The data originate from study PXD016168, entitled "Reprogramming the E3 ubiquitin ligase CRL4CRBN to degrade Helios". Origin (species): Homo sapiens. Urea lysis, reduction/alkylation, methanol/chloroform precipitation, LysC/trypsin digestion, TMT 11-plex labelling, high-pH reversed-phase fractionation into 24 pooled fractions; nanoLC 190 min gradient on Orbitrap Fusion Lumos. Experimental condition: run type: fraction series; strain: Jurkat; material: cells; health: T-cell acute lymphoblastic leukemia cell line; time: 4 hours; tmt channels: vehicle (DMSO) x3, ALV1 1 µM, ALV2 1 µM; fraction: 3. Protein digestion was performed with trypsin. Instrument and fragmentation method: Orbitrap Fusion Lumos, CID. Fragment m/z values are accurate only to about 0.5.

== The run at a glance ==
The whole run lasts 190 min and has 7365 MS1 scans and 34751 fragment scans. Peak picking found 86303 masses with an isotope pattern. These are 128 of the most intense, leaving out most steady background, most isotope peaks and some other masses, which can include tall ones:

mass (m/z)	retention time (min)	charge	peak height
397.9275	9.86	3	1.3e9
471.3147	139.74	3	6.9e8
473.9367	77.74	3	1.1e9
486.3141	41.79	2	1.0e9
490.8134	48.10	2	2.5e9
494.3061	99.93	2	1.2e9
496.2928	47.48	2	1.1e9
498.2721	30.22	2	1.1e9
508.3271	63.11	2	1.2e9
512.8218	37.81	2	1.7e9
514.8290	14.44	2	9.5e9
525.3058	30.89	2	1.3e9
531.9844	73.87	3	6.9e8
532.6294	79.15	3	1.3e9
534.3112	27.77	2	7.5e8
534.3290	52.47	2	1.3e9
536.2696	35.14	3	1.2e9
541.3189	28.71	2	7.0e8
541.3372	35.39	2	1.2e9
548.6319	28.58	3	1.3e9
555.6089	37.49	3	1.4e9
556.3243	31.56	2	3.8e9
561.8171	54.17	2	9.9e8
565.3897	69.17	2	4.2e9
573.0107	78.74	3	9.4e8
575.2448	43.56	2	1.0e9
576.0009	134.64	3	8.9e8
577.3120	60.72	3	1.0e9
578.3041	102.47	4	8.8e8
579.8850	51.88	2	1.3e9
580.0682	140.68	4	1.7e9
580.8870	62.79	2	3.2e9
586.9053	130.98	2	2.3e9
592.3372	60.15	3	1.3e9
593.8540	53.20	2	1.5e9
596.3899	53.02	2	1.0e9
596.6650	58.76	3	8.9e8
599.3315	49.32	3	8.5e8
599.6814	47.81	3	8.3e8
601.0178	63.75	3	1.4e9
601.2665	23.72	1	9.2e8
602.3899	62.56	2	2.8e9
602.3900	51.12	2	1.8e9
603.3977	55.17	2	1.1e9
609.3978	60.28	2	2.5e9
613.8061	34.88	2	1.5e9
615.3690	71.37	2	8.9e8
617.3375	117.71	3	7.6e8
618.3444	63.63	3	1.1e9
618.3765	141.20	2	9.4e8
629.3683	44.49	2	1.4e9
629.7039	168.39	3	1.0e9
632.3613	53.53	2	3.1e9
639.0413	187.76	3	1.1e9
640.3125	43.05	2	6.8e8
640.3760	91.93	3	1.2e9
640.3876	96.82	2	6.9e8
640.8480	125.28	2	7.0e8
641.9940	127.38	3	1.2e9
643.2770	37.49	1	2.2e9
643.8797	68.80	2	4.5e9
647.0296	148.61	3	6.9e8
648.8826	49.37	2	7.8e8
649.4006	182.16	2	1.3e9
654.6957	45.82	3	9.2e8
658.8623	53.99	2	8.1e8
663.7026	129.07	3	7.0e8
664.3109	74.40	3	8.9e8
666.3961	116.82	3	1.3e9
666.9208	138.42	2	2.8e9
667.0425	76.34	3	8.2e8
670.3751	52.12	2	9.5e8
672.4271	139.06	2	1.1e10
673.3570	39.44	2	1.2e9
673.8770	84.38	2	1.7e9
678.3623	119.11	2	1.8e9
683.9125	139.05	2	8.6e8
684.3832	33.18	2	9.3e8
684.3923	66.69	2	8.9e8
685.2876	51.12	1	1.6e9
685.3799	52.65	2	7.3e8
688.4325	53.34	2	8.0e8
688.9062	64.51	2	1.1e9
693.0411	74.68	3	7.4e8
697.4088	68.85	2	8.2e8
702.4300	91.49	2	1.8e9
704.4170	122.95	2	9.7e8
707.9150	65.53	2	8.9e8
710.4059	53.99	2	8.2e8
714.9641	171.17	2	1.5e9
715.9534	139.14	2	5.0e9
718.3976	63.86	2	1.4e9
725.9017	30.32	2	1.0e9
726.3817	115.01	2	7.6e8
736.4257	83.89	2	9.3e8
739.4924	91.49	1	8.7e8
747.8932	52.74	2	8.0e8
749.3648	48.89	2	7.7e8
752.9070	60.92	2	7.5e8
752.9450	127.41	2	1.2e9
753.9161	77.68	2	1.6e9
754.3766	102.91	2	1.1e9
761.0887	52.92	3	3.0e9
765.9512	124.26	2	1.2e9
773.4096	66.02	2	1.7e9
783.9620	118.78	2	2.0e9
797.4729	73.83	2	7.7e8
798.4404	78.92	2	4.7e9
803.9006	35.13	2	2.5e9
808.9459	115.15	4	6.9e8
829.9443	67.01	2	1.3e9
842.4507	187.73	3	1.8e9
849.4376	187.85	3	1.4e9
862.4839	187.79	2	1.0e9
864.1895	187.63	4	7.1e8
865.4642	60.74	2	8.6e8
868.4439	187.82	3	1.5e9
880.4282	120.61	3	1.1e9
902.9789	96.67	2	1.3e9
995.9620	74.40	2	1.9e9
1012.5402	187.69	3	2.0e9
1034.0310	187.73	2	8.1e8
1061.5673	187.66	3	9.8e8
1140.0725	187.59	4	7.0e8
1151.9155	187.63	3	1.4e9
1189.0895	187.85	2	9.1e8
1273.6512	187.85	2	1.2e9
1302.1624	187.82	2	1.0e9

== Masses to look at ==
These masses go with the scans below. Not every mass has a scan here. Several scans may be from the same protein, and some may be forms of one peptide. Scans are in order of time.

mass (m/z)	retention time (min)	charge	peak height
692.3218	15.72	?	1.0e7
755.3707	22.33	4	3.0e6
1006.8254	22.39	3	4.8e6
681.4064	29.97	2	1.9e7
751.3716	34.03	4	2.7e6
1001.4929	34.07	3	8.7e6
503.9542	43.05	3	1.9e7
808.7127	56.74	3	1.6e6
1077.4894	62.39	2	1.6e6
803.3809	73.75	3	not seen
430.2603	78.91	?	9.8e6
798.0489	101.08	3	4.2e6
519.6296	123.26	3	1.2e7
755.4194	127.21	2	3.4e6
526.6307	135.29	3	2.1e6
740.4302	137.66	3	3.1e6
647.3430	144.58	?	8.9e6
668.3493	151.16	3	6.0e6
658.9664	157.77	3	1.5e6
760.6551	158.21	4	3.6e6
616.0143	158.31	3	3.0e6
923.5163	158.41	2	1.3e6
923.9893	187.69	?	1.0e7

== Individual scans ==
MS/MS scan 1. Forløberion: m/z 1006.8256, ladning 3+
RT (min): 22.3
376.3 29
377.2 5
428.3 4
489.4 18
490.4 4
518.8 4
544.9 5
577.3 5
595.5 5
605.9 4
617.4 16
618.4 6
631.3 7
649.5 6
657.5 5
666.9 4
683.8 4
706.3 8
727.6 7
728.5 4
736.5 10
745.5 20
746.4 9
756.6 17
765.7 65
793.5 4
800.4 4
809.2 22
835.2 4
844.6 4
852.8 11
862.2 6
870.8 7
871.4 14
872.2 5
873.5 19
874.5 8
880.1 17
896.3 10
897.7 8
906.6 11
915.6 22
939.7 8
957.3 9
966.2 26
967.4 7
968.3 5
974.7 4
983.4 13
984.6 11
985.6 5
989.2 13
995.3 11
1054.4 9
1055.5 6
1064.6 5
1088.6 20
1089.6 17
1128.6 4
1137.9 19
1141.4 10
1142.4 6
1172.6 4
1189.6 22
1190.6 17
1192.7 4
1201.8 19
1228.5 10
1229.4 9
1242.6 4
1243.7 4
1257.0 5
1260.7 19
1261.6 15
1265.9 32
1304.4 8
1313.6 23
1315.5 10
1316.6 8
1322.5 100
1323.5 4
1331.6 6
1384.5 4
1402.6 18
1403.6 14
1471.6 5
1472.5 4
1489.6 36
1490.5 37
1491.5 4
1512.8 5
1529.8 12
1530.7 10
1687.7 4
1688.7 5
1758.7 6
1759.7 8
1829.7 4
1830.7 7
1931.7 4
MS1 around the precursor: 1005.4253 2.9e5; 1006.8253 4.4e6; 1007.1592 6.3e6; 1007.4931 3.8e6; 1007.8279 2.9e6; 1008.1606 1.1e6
Fragment matches:
- y1, 376.3
- y2, 489.4
- y3, 617.4
- y4, 745.5
- y5, 873.5
- y7, 1088.6
- y7++, 544.9
- y8, 1189.6
- y9, 1260.7
- y10, 1331.6
- y12, 1529.8
- y12++, 765.7
- y13++, 809.2
- y14++, 852.8
- y15++, 896.3
- y16++, 939.7
- y17++, 983.4
- b3, 577.3
- b4, 706.3
- b5, 793.5
- b8, 1054.4
- b9, 1141.4
- b10, 1228.5
- b11, 1315.5
- b12, 1402.6
- b13, 1489.6
- b15, 1687.7
- b16, 1758.7
- b16++, 880.1
- b17, 1829.7
- b17++, 915.6
- b18++, 966.2
- b21++, 1137.9
- b22++, 1201.8
- b23++, 1265.9
- b24++, 1322.5
- y8-NH3, 1172.6
- y9-H2O, 1242.6
- y12-NH3, 1512.8
- y12-H2O++, 756.6
- b13-H2O, 1471.6
- b13-H2O++, 736.5
- b16-H2O++, 870.8
- b17-H2O++, 906.6
- b20-H2O++, 1064.6
- b21-H2O++, 1128.6
- y2 isotope, 490.4
- y3 isotope, 618.4
- y4 isotope, 746.4
- y5 isotope, 874.5
- b8 isotope, 1055.5
- y7 isotope, 1089.6
- b9 isotope, 1142.4
- y8 isotope, 1190.6
- b10 isotope, 1229.4
- y9 isotope, 1261.6
- b11 isotope, 1316.6
- b12 isotope, 1403.6
- b13-H2O isotope, 1472.5
- b13 isotope, 1490.5
- y12 isotope, 1530.7
- b15 isotope, 1688.7
Plausible peptides:
#1 [+229.1629]-M[+15.9949]AEESSSSSSSSSPTAATSQQQQLK[+229.1629], probability 0.99
Source protein: Cullin-4B (CUL4B, Q13620)

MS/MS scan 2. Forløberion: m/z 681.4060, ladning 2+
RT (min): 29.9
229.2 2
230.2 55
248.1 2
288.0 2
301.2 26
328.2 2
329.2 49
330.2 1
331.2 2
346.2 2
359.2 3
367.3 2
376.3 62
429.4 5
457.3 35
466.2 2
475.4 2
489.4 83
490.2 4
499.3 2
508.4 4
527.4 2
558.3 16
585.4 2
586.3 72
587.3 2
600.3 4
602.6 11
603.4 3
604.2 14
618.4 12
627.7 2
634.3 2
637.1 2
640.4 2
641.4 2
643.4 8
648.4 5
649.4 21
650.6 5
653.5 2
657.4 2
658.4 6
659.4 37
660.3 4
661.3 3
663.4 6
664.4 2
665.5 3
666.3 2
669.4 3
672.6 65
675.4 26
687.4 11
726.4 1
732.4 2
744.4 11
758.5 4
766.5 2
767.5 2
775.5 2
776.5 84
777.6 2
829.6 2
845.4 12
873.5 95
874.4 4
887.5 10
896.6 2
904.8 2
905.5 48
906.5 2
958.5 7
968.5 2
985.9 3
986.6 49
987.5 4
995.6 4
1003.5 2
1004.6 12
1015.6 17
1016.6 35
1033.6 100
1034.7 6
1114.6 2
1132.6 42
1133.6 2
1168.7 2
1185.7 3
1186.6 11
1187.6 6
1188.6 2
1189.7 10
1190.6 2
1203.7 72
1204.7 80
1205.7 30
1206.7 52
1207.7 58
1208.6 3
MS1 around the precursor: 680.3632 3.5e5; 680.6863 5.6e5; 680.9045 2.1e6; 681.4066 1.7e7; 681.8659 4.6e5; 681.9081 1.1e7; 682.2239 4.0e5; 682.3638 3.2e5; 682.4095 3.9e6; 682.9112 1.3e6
Fragment matches:
- y1, 376.3
- y2, 489.4
- y3, 618.4
- y4, 675.4
- y5, 776.5
- y6, 905.5
- y7, 1033.6
- b1, 329.2
- b2, 457.3
- b3, 586.3
- b4, 687.4
- b5, 744.4
- b6, 873.5
- b7, 986.6
- y1-NH3, 359.2
- y3-H2O, 600.3
- y4-NH3, 658.4
- y5-H2O, 758.5
- y6-H2O, 887.5
- y7-H2O, 1015.6
- b4-H2O, 669.4
- a1, 301.2
- a2, 429.4
- a3, 558.3
- a6, 845.4
- a7, 958.5
- precursor-H2O++, 672.6
- b3 isotope, 587.3
- y5 isotope, 777.6
- b6 isotope, 874.4
- y6 isotope, 906.5
- b7 isotope, 987.5
- y7 isotope, 1034.7
Plausible peptides:
#1 [+229.1629]-VQETGEIK[+229.1629], probability 0.99
Source protein: Intermembrane lipid transfer protein VPS13C (VPS13C, Q709C8)

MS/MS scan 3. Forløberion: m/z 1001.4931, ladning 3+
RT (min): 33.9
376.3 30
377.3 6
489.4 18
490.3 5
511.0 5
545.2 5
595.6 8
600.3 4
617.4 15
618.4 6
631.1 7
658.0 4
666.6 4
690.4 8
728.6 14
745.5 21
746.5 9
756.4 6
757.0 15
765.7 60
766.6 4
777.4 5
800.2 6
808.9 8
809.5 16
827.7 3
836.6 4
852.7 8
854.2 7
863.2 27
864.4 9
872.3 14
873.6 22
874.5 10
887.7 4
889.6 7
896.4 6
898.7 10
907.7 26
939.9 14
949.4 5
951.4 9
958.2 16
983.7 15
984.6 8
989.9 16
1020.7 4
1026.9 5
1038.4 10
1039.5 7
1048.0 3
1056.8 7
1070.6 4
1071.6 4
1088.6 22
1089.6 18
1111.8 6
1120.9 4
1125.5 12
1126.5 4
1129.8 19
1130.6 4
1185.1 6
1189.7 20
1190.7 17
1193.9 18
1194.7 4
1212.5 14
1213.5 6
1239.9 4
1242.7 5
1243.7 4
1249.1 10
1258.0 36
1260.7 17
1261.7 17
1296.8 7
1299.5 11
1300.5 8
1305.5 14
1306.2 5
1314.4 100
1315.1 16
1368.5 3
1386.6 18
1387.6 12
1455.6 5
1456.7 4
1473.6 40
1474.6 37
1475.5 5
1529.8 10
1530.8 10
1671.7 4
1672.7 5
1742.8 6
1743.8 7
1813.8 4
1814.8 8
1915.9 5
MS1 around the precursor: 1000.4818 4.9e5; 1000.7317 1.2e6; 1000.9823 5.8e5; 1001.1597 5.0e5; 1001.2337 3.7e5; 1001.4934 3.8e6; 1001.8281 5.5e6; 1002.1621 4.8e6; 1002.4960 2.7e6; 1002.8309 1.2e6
Compared with scan 1, this peptide measures about 16.00 Da lighter. Recurring here: that scan's y7, y8, y9, y12, y12++, y13++, y14++ and y16++. Moved by the same mass: scan 1's b4 to 690.4, b5 to 777.4, b8 to 1038.4, b9 to 1125.5, b10 to 1212.5.
Fragment matches:
- y1, 376.3
- y2, 489.4
- y3, 617.4
- y4, 745.5
- y5, 873.6
- y7, 1088.6
- y8, 1189.7
- y8++, 595.6
- y9, 1260.7
- y12, 1529.8
- y12++, 765.7
- y13++, 808.9
- y14++, 852.7
- y16++, 939.9
- b4, 690.4
- b5, 777.4
- b7, 951.4
- b8, 1038.4
- b9, 1125.5
- b10, 1212.5
- b11, 1299.5
- b12, 1386.6
- b13, 1473.6
- b15, 1671.7
- b16, 1742.8
- b16++, 872.3
- b17, 1813.8
- b17++, 907.7
- b18++, 958.2
- b21++, 1129.8
- b22++, 1193.9
- b23++, 1258.0
- b24++, 1314.4
- y9-H2O, 1242.7
- y12-H2O++, 756.4
- b12-H2O, 1368.5
- b13-H2O, 1455.6
- b17-H2O++, 898.7
- b13-H2O++ or y4-NH3, 728.6
- y1 isotope, 377.3
- y2 isotope, 490.3
- y3 isotope, 618.4
- y4 isotope, 746.5
- y5 isotope, 874.5
- b8 isotope, 1039.5
- y7 isotope, 1089.6
- b9 isotope, 1126.5
- y8 isotope, 1190.7
- b10 isotope, 1213.5
- b11 isotope, 1300.5
- b12 isotope, 1387.6
- b13-H2O isotope, 1456.7
- b13 isotope, 1474.6
- y12 isotope, 1530.8
- b16 isotope, 1743.8
Plausible peptides:
#1 [+229.1629]-MAEESSSSSSSSSPTAATSQQQQLK[+229.1629], probability 0.99
Source protein: Cullin-4B (CUL4B, Q13620)

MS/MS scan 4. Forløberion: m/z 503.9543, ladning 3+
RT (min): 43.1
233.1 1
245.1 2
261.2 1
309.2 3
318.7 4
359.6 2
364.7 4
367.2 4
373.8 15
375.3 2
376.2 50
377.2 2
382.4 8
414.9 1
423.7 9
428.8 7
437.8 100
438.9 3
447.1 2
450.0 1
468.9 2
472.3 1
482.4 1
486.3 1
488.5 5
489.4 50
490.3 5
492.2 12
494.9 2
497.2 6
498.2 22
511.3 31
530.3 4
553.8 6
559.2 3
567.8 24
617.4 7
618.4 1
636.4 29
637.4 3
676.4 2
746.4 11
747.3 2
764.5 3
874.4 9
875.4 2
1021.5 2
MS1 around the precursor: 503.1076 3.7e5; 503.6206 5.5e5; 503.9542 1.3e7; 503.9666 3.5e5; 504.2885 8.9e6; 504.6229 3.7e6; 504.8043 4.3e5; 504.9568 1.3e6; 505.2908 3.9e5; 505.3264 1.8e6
Fragment matches:
- y1, 376.2
- y2, 489.4
- y3, 636.4
- y3++, 318.7
- y4, 764.5
- b1, 367.2
- b2, 530.3
- b3, 617.4
- b3++, 309.2
- b4, 746.4
- b4++, 373.8
- b5, 874.4
- b5++, 437.8
- b6, 1021.5
- b6++, 511.3
- b7++, 567.8
- b4-H2O++, 364.7
- b5-H2O++, 428.8
- precursor-H2O+++, 498.2
- y1 isotope, 377.2
- y2 isotope, 490.3
- y3 isotope, 637.4
- b4 isotope, 747.3
- b5 isotope, 875.4
Plausible peptides:
#1 [+229.1629]-HYSEQFLK[+229.1629], probability 0.99
Source protein: Intermembrane lipid transfer protein VPS13C (VPS13C, Q709C8)

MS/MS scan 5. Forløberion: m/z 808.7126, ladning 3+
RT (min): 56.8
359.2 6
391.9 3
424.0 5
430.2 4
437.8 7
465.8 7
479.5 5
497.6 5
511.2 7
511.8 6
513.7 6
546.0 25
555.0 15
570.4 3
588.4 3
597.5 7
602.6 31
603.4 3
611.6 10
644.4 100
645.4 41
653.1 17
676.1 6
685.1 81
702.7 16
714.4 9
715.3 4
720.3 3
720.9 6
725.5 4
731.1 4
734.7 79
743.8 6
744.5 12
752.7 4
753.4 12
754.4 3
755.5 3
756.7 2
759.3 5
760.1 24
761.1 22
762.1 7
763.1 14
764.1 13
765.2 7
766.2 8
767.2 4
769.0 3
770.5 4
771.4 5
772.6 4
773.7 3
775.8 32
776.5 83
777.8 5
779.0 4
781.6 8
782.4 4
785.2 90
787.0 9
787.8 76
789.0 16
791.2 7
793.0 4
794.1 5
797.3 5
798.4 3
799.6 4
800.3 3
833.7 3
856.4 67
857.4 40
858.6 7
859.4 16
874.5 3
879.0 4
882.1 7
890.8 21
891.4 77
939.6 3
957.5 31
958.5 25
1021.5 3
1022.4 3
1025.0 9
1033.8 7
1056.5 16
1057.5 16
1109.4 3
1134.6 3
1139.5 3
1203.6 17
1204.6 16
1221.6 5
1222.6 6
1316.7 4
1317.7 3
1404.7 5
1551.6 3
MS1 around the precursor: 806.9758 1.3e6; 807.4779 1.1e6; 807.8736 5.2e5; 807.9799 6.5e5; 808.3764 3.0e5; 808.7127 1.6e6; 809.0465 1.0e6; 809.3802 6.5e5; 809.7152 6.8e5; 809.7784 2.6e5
Fragment matches:
- y3, 359.2
- y6, 644.4
- y7, 759.3
- y8, 856.4
- y9, 957.5
- y10, 1056.5
- y11, 1203.6
- y11++, 602.6
- y12, 1316.7
- y14++, 775.8
- b2, 430.2
- b4, 714.4
- b5, 874.5
- b6, 1021.5
- b7++, 555.0
- b8, 1221.6
- b8++, 611.6
- b9++, 685.1
- b10++, 734.7
- b11++, 785.2
- b13++, 890.8
- b7-H2O++, 546.0
- y13++ or y18-H2O+++, 702.7
- y6 isotope, 645.4
- b4 isotope, 715.3
- y8 isotope, 857.4
- y11 isotope, 1204.6
- y12 isotope, 1317.7
Plausible peptides:
#1 [+229.1629]-AEM[+15.9949]HC[+57.0215]FSIM[+15.9949]VTPDPSTPSR, probability 0.99
Source protein: tRNA (34-2'-O)-methyltransferase regulator WDR6 (WDR6, Q9NNW5)

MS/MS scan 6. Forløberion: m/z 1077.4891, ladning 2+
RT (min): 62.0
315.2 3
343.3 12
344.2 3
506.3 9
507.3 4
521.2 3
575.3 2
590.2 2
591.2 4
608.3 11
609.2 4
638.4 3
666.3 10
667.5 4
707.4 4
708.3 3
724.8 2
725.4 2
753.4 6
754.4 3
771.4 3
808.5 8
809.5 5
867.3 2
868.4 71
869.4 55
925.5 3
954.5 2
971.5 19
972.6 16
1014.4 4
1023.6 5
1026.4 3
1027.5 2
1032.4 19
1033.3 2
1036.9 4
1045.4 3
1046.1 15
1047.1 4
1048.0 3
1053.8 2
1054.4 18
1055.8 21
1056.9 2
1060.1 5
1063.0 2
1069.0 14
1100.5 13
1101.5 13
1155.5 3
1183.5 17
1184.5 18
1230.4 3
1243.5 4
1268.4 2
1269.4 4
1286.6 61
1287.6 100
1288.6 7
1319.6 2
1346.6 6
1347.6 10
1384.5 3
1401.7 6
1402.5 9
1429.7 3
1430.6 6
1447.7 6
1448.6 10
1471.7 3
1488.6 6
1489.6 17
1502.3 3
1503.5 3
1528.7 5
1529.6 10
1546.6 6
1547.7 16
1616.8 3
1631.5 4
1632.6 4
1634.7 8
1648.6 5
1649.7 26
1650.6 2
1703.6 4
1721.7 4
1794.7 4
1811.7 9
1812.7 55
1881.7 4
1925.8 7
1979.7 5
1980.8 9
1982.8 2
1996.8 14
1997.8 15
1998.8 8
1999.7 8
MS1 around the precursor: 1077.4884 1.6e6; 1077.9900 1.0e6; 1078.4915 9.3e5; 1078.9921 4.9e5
Fragment matches:
- y4, 521.2
- y5, 608.3
- y6, 707.4
- y7, 808.5
- y8, 971.5
- y9, 1100.5
- y11, 1286.6
- y12, 1401.7
- y13, 1488.6
- y14, 1648.6
- y15, 1811.7
- b1, 343.3
- b2, 506.3
- b3, 666.3
- b4, 753.4
- b5, 868.4
- b6, 925.5
- b7, 1054.4
- b8, 1183.5
- b9, 1346.6
- b10, 1447.7
- b11, 1546.6
- b15, 1979.7
- y5-H2O, 590.2
- y5-NH3, 591.2
- y8-NH3, 954.5
- y12-NH3, 1384.5
- y13-NH3, 1471.7
- y15-NH3, 1794.7
- b10-H2O, 1429.7
- b10-NH3, 1430.6
- b11-H2O, 1528.7
- a1, 315.2
- a3, 638.4
- a4, 725.4
- a7, 1026.4
- a8, 1155.5
- b2 isotope, 507.3
- y5 isotope, 609.2
- b3 isotope, 667.5
- b4 isotope, 754.4
- y7 isotope, 809.5
Plausible peptides:
#1 [+229.1629]-IYC[+57.0215]SDGEEYTVSSC[+57.0215]VR, probability 0.99
Source protein: Protein Abitram (ABITRAM, Q9NX38)

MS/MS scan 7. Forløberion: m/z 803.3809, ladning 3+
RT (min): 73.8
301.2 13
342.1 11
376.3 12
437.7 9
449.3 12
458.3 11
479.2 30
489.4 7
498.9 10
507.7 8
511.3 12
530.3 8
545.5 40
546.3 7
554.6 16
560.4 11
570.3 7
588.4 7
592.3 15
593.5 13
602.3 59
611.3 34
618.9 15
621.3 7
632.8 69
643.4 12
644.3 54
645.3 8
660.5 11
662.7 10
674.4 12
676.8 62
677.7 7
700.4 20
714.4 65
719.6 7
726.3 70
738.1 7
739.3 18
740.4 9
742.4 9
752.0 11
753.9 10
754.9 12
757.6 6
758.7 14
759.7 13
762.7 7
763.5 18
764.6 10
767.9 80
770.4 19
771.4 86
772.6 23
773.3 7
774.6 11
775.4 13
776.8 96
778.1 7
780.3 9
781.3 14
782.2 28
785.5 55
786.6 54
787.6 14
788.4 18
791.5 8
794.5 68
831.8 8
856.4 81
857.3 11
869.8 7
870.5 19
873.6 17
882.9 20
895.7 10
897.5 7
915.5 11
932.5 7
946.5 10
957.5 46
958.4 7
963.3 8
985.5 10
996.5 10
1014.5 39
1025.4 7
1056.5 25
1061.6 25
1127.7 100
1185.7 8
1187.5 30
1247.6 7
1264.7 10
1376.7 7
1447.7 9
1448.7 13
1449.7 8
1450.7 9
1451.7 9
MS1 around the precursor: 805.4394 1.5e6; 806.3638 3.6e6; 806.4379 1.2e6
Compared with scan 5, this peptide measures about 16.00 Da lighter. Recurring here: scan 5's b4, y6, y8, y9 and y10. Shifted by that mass, divided by the ion's charge: scan 5's b9++ to 676.8, b10++ to 726.3, b11++ to 776.8, b13++ to 882.9, y11 to 1187.5.
Fragment matches:
- y6, 644.3
- y8, 856.4
- y9, 957.5
- y9++, 479.2
- y10, 1056.5
- y11, 1187.5
- y14++, 767.9
- b1, 301.2
- b4, 714.4
- b5++, 437.7
- b6++, 511.3
- b9++, 676.8
- b10, 1451.7
- b10++, 726.3
- b11++, 776.8
- b13++, 882.9
- b16++, 1025.4
- y3-NH3, 342.1
- y7-NH3, 742.4
- b8++ or y16+++, 611.3
- y6 isotope, 645.3
- y8 isotope, 857.3
- y9 isotope, 958.4
Plausible peptides:
#1 [+229.1629]-AEM[+15.9949]HC[+57.0215]FSIMVTPDPSTPSR, probability 0.99
Source protein: tRNA (34-2'-O)-methyltransferase regulator WDR6 (WDR6, Q9NNW5)

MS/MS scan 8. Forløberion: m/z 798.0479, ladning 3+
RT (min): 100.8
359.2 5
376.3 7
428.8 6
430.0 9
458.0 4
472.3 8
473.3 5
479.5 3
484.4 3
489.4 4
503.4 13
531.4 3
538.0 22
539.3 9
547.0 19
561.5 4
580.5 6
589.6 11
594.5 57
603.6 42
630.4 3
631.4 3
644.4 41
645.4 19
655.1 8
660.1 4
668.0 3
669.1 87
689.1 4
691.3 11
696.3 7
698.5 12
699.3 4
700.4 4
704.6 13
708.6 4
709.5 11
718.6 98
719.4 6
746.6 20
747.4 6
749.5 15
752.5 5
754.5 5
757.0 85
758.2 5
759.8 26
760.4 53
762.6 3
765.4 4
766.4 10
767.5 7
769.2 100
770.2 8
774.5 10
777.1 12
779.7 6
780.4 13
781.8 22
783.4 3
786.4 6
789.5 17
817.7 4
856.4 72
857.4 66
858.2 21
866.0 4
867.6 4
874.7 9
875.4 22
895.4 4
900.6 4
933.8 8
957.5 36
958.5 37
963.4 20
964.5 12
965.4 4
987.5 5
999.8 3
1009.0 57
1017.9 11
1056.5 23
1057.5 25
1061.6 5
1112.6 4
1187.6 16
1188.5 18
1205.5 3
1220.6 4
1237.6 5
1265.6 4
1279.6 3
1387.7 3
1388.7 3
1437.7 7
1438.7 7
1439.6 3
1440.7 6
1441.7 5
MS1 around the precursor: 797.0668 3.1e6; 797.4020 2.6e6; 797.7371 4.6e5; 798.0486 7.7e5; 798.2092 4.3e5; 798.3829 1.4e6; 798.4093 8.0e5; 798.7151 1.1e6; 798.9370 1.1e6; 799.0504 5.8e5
Relative to scan 7, the neutral mass is about 16.00 Da lighter. The peaks in common include scan 7's y6, y8, y9, y10 and y11. Moved by the same mass, divided by the ion's charge: scan 7's b4 to 698.5, b5++ to 430.0, b6++ to 503.4, b9++ to 669.1, b10++ to 718.6.
Fragment matches:
- y3, 359.2
- y6, 644.4
- y8, 856.4
- y9, 957.5
- y10, 1056.5
- y11, 1187.6
- y11++, 594.5
- y13, 1387.7
- y17+++, 655.1
- b4, 698.5
- b5++, 430.0
- b6++, 503.4
- b7++, 547.0
- b8, 1205.5
- b8++, 603.6
- b9++, 669.1
- b10++, 718.6
- b11++, 769.2
- b16++, 1017.9
- b6-H2O, 987.5
- b10-H2O++, 709.5
- y6 isotope, 645.4
- b4 isotope, 699.3
- y13 isotope, 1388.7
Plausible peptides:
#1 [+229.1629]-AEMHC[+57.0215]FSIMVTPDPSTPSR, probability 0.99
Source protein: tRNA (34-2'-O)-methyltransferase regulator WDR6 (WDR6, Q9NNW5)

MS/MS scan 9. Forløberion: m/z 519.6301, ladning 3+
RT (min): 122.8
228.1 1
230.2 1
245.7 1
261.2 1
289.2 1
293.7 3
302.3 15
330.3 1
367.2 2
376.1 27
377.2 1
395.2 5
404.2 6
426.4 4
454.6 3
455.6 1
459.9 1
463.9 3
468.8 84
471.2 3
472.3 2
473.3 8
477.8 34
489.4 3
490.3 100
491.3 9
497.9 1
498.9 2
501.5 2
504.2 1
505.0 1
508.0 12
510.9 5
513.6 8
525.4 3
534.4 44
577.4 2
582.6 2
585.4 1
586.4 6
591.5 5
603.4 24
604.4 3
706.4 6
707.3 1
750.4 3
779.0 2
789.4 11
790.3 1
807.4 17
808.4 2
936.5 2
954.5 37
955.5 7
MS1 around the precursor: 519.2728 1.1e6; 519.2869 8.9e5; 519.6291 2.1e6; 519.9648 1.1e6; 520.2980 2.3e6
Fragment matches:
- y2, 490.3
- y3, 603.4
- y3++, 302.3
- y4, 750.4
- y5++, 426.4
- b4, 706.4
- b5, 807.4
- b5++, 404.2
- b6, 954.5
- b6++, 477.8
- b7++, 534.4
- y2-NH3, 473.3
- y3-NH3, 586.4
- b5-H2O, 789.4
- b5-H2O++, 395.2
- b6-H2O++, 468.8
- b7-H2O++, 525.4
- y4++ or y1, 376.1
- precursor-H2O+++, 513.6
- y2 isotope, 491.3
- y3 isotope, 604.4
- b4 isotope, 707.3
- b5-H2O isotope, 790.3
- b5 isotope, 808.4
- b6 isotope, 955.5
Plausible peptides:
#1 [+229.1629]-EAFETFINK[+229.1629], probability 0.99
Source protein: Cullin-4B (CUL4B, Q13620)

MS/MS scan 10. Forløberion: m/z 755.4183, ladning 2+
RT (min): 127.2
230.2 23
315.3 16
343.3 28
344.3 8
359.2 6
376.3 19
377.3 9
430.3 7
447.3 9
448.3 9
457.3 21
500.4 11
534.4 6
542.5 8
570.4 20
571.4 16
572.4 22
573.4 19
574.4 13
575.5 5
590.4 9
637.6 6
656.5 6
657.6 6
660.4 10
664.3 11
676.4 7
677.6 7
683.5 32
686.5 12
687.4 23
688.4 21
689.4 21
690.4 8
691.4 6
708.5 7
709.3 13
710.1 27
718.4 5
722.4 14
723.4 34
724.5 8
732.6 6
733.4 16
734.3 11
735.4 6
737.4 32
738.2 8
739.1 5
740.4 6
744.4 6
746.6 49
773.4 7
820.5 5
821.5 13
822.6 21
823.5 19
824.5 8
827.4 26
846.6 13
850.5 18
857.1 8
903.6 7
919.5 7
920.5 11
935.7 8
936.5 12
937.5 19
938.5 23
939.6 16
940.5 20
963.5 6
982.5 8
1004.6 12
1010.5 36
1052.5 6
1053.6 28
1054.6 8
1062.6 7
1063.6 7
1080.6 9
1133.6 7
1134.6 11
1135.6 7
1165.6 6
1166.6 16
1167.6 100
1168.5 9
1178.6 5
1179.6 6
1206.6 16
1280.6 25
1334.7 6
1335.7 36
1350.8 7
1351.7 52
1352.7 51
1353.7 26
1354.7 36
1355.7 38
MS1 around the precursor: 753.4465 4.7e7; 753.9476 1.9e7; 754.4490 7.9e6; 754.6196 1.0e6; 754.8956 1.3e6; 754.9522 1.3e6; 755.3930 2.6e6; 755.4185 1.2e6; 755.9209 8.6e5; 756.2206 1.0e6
Fragment matches:
- y6, 664.3
- y7, 827.4
- y8, 940.5
- y9, 1053.6
- y10, 1167.6
- b1, 343.3
- b2, 457.3
- b3, 570.4
- b4, 683.5
- b5, 846.6
- b6, 903.6
- b7, 1004.6
- b8, 1135.6
- b9, 1206.6
- b10, 1335.7
- a1, 315.3
- a3, 542.5
- precursor-H2O++, 746.6
- y9 isotope, 1054.6
- y10 isotope, 1168.5
Plausible peptides:
#1 [+229.1629]-INLIYGTMAER, probability 0.99
Source protein: MOB kinase activator 3C (MOB3C, Q70IA8)

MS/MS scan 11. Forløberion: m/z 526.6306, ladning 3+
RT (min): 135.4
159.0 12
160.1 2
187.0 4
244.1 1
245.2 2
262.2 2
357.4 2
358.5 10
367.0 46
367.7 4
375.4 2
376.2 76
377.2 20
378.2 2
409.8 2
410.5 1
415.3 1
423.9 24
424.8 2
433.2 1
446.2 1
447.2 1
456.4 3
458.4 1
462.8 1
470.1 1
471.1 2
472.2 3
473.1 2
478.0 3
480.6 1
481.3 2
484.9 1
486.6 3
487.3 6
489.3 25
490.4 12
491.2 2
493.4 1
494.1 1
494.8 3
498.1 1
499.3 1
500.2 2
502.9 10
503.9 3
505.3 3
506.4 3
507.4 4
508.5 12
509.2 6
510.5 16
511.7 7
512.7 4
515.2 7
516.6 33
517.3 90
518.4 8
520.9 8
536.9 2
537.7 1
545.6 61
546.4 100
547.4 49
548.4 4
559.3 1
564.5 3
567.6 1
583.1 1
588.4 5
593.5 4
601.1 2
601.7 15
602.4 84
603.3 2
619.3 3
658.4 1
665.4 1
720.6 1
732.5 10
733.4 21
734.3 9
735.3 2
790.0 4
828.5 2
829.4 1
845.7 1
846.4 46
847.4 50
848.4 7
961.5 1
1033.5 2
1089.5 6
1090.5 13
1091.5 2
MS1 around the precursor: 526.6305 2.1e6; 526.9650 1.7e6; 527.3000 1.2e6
Fragment matches:
- y1, 376.2
- y2, 489.3
- y3, 546.4
- y4, 732.5
- b3, 619.3
- b4, 733.4
- b5, 846.4
- b5++, 423.9
- b6++, 516.6
- b7, 1089.5
- b7++, 545.6
- y4++ or b4++, 367.0
- precursor-H2O+++, 520.9
- imm W, 159.0
- y1 isotope, 377.2
- y3 isotope, 547.4
- b4 isotope, 734.3
Plausible peptides:
#1 [+229.1629]-EMENLWGIK[+229.1629], probability 0.99
Source protein: Intermembrane lipid transfer protein VPS13C (VPS13C, Q709C8)

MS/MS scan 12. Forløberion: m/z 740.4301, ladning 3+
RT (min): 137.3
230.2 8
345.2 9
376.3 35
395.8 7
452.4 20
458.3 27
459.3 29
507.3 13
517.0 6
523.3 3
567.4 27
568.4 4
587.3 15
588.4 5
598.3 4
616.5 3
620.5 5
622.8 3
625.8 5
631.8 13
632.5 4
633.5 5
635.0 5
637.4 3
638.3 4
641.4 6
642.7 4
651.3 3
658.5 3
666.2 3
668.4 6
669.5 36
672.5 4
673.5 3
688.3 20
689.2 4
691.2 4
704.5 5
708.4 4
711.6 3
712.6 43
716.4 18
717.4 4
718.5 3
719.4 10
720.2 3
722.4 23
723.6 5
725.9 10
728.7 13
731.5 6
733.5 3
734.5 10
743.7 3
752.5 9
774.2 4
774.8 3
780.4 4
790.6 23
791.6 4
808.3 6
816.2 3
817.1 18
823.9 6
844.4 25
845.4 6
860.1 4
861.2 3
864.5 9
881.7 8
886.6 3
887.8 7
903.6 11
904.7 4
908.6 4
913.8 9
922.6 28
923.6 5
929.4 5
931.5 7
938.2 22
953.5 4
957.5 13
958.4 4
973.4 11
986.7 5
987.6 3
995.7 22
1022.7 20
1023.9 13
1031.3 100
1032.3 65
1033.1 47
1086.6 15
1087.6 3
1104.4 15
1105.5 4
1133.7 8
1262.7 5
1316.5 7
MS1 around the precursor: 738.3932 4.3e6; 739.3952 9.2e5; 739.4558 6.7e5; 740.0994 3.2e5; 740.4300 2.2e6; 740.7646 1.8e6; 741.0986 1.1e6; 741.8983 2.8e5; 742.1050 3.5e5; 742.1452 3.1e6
Fragment matches:
- y1, 376.3
- y2, 733.5
- y3, 790.6
- y3++, 395.8
- y4, 903.6
- y4++, 452.4
- y6, 1133.7
- y6++, 567.4
- y7, 1262.7
- y7++, 631.8
- y8+++, 459.3
- y9++, 752.5
- y10++, 817.1
- y11++, 881.7
- y12++, 938.2
- b1, 345.2
- b2, 458.3
- b3, 587.3
- b4, 716.4
- b5, 844.4
- b6, 957.5
- b7, 1086.6
- b12++, 922.6
- y4-NH3, 886.6
- y8++ or a4, 688.3
- precursor-H2O+++, 734.5
- b3 isotope, 588.4
- b4 isotope, 717.4
- y3 isotope, 791.6
- b5 isotope, 845.4
- y4 isotope, 904.7
- b6 isotope, 958.4
- b7 isotope, 1087.6
Plausible peptides:
#1 [+229.1629]-DLEEQIETELGK[+229.1629]K[+229.1629], probability 0.99
Source protein: Coiled-coil domain-containing protein 22 (CCDC22, O60826)

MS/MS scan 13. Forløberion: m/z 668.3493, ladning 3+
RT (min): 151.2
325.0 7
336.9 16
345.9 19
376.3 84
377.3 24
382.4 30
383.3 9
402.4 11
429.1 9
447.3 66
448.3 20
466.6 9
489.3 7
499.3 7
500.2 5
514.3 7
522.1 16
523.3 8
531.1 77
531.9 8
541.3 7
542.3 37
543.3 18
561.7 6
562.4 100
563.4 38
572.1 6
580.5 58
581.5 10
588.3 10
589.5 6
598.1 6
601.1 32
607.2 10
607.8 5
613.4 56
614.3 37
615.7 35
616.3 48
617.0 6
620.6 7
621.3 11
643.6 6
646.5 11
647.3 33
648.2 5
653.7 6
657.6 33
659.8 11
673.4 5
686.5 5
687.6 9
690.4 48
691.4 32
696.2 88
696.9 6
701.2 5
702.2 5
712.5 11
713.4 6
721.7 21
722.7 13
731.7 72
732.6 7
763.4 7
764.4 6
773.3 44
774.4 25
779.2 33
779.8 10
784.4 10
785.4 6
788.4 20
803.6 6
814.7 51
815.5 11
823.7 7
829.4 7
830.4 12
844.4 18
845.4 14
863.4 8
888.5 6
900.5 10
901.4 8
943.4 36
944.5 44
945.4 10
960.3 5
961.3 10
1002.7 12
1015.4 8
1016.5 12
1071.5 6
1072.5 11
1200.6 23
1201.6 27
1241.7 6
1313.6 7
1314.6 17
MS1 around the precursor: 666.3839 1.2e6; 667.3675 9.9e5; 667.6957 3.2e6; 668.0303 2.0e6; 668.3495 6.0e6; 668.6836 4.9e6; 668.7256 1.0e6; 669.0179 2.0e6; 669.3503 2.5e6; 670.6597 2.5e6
Fragment matches:
- y1, 376.3
- y2, 447.3
- y3, 562.4
- y4, 690.4
- y4++, 345.9
- y5, 803.6
- y5++, 402.4
- y7++, 531.1
- y8++, 580.5
- y9++, 616.3
- y10++, 696.2
- y11++, 731.7
- b4, 429.1
- b5, 542.3
- b6, 613.4
- b7, 773.3
- b8, 844.4
- b9, 943.4
- b10, 1071.5
- b11, 1200.6
- b11++, 601.1
- b12, 1313.6
- b12++, 657.6
- b13++, 721.7
- b14++, 779.2
- b15++, 814.7
- y4-NH3, 673.4
- b13-H2O++, 712.5
- a5, 514.3
- y1 isotope, 377.3
- y2 isotope, 448.3
- b5 isotope, 543.3
- y3 isotope, 563.4
- b7 isotope, 774.4
Plausible peptides:
#1 VEEALAC[+57.0215]AVQELQDAK[+229.1629], probability 0.99
Source protein: FYVE and coiled-coil domain-containing protein 1 (FYCO1, Q9BQS8)

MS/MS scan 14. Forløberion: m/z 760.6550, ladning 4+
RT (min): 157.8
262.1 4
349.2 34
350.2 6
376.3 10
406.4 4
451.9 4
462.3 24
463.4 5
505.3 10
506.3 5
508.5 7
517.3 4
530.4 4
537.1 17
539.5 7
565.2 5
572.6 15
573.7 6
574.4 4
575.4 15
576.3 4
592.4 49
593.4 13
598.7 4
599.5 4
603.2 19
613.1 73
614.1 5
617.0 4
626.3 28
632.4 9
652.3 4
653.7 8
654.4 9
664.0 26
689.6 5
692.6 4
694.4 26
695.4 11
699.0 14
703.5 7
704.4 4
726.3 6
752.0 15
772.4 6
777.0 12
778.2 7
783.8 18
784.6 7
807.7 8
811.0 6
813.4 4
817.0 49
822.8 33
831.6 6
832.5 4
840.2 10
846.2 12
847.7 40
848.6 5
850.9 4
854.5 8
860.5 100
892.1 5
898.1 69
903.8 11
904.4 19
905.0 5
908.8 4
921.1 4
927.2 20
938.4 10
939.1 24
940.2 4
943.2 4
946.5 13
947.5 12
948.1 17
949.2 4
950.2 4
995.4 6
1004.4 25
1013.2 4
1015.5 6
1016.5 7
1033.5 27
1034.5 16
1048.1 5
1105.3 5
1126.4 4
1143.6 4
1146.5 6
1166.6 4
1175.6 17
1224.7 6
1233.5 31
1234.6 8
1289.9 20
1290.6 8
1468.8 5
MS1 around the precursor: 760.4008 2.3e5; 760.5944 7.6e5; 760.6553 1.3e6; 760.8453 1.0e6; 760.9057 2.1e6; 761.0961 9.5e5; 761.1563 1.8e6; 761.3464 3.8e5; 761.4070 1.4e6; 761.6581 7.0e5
Fragment matches:
- y2, 262.1
- y3, 349.2
- y4, 462.3
- y5, 575.4
- y6, 703.5
- y7, 831.6
- y8, 946.5
- y9, 1033.5
- y9++, 517.3
- y10, 1146.5
- b4, 694.4
- b8++, 539.5
- b9, 1224.7
- b9++, 613.1
- b12++, 783.8
- b13++, 847.7
- b16++, 1004.4
- b18++, 1105.3
- b21++, 1289.9
- y9-H2O, 1015.5
- y9-NH3, 1016.5
- y24+++ or b14++, 903.8
- y11 or b20++, 1233.5
- y3 isotope, 350.2
- y4 isotope, 463.4
- y5 isotope, 576.3
- b4 isotope, 695.4
- y6 isotope, 704.4
- y7 isotope, 832.5
- y9 isotope, 1034.5
Plausible peptides:
#1 [+229.1629]-THLLPQTGFPEDQLSLSDQQILSSR, probability 0.99
Source protein: Sentrin-specific protease 1 (SENP1, Q9P0U3)

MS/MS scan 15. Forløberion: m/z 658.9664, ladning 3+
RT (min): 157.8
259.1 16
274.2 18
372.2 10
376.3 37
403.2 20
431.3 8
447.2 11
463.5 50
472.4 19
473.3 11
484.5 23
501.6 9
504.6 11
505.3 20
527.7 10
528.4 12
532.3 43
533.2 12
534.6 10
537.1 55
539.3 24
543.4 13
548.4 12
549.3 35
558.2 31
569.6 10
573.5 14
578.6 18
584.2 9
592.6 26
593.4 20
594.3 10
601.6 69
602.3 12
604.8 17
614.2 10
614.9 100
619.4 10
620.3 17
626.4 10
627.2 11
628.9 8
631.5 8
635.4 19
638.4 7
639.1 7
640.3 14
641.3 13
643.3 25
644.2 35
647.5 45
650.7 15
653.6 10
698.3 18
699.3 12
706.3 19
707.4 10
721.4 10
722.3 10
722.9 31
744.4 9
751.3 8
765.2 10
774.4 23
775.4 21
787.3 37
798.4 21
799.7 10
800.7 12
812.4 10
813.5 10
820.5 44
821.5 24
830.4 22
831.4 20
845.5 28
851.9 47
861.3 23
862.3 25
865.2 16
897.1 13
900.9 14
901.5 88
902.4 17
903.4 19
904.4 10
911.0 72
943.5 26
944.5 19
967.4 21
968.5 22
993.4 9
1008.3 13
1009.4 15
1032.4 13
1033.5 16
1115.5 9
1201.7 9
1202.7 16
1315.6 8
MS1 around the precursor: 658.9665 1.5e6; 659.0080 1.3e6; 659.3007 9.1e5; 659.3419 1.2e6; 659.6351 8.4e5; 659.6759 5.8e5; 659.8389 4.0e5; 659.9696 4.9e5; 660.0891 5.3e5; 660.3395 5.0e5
Fragment matches:
- y3, 447.2
- y4, 584.2
- y5, 698.3
- y6, 861.3
- y6++, 431.3
- y7, 1008.3
- y9++, 635.4
- b4, 706.3
- b5, 820.5
- b6, 967.4
- b6++, 484.5
- b7++, 558.2
- b8++, 639.1
- b12-H2O++, 901.5
- b10++ or y11++, 765.2
- b4 isotope, 707.4
- b5 isotope, 821.5
Plausible peptides:
#1 [+229.1629]-SEFLNFFYNHC[+57.0215]MH, probability 0.85
Source protein: Serine/threonine-protein phosphatase 4 regulatory subunit 3B (PPP4R3B, Q5MIZ7)

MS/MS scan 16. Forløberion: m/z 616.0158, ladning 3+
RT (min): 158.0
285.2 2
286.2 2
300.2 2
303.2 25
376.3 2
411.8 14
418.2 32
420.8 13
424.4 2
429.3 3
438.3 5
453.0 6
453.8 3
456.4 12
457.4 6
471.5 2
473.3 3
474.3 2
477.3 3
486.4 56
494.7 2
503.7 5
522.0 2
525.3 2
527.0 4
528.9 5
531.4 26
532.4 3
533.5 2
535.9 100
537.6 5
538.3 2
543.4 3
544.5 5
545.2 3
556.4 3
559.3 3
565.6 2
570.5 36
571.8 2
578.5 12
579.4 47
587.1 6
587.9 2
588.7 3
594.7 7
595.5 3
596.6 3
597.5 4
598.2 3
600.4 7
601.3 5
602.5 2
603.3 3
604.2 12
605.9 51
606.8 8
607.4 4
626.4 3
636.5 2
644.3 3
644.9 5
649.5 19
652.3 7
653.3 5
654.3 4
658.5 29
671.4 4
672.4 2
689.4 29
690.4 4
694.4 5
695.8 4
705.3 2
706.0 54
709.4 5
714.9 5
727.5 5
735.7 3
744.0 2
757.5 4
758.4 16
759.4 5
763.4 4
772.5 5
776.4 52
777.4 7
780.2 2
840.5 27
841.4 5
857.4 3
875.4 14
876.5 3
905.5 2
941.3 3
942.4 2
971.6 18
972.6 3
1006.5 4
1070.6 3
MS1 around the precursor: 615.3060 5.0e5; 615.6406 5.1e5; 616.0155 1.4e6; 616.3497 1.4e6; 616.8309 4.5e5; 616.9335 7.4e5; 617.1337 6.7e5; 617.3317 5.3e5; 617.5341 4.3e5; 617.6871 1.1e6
Fragment matches:
- y2, 303.2
- y3, 418.2
- y4, 531.4
- y6, 689.4
- y7, 776.4
- y8, 875.4
- y9, 1006.5
- y11++, 604.2
- b2, 456.4
- b3, 543.4
- b5, 727.5
- b6, 840.5
- b6++, 420.8
- b7, 971.6
- b7++, 486.4
- b8, 1070.6
- b8++, 535.9
- b9++, 579.4
- b11++, 658.5
- y2-H2O, 285.2
- y5-H2O, 600.4
- y6-H2O, 671.4
- y7-H2O, 758.4
- b5-H2O, 709.4
- b9-H2O++, 570.5
- b10-H2O++, 605.9
- b11-H2O++, 649.5
- b12-H2O++, 706.0
- y4 isotope, 532.4
- y6 isotope, 690.4
- y7 isotope, 777.4
- b6 isotope, 841.4
- y8 isotope, 876.5
- b7 isotope, 972.6
Plausible peptides:
#1 [+229.1629]-ILSPSIMVSASIDQR, probability 0.99
Source protein: tRNA (34-2'-O)-methyltransferase regulator WDR6 (WDR6, Q9NNW5)

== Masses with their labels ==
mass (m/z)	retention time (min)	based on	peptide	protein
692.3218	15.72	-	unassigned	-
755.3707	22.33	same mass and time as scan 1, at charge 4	[+229.1629]-M[+15.9949]AEESSSSSSSSSPTAATSQQQQLK[+229.1629]	CUL4B
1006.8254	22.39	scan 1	[+229.1629]-M[+15.9949]AEESSSSSSSSSPTAATSQQQQLK[+229.1629]	CUL4B
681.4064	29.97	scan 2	[+229.1629]-VQETGEIK[+229.1629]	VPS13C
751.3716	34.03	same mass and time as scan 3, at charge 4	[+229.1629]-MAEESSSSSSSSSPTAATSQQQQLK[+229.1629]	CUL4B
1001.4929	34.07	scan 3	[+229.1629]-MAEESSSSSSSSSPTAATSQQQQLK[+229.1629]	CUL4B
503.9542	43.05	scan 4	[+229.1629]-HYSEQFLK[+229.1629]	VPS13C
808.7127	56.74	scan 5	[+229.1629]-AEM[+15.9949]HC[+57.0215]FSIM[+15.9949]VTPDPSTPSR	WDR6
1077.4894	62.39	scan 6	[+229.1629]-IYC[+57.0215]SDGEEYTVSSC[+57.0215]VR	ABITRAM
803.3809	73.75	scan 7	[+229.1629]-AEM[+15.9949]HC[+57.0215]FSIMVTPDPSTPSR	WDR6
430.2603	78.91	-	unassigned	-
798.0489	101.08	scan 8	[+229.1629]-AEMHC[+57.0215]FSIMVTPDPSTPSR	WDR6
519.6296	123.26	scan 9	[+229.1629]-EAFETFINK[+229.1629]	CUL4B
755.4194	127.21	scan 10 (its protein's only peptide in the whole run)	[+229.1629]-INLIYGTMAER	MOB3C (rests on one peptide)
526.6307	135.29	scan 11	[+229.1629]-EMENLWGIK[+229.1629]	VPS13C
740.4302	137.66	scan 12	[+229.1629]-DLEEQIETELGK[+229.1629]K[+229.1629]	CCDC22
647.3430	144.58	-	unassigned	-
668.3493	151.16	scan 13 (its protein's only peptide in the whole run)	VEEALAC[+57.0215]AVQELQDAK[+229.1629]	FYCO1 (rests on one peptide)
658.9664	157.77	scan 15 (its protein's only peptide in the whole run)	[+229.1629]-SEFLNFFYNHC[+57.0215]MH	PPP4R3B (rests on one peptide)
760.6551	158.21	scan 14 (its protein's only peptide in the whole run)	[+229.1629]-THLLPQTGFPEDQLSLSDQQILSSR	SENP1 (rests on one peptide)
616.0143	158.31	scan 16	[+229.1629]-ILSPSIMVSASIDQR	WDR6
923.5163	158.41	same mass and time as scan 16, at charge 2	[+229.1629]-ILSPSIMVSASIDQR	WDR6
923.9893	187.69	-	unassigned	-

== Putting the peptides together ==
- Scans 1, 3 and 9: 2 peptides of Cullin-4B (CUL4B, Q13620). These scans cover residues 134-158 and 546-554 of its 913 residues.
- Scans 2, 4 and 11: 3 peptides of Intermembrane lipid transfer protein VPS13C (VPS13C, Q709C8). These scans cover residues 1385-1392, 2234-2242 and 3404-3411 of its 3753 residues.
- Scans 5, 7, 8 and 16: 2 peptides of tRNA (34-2'-O)-methyltransferase regulator WDR6 (WDR6, Q9NNW5). These scans cover residues 809-827 and 1053-1067 of its 1121 residues.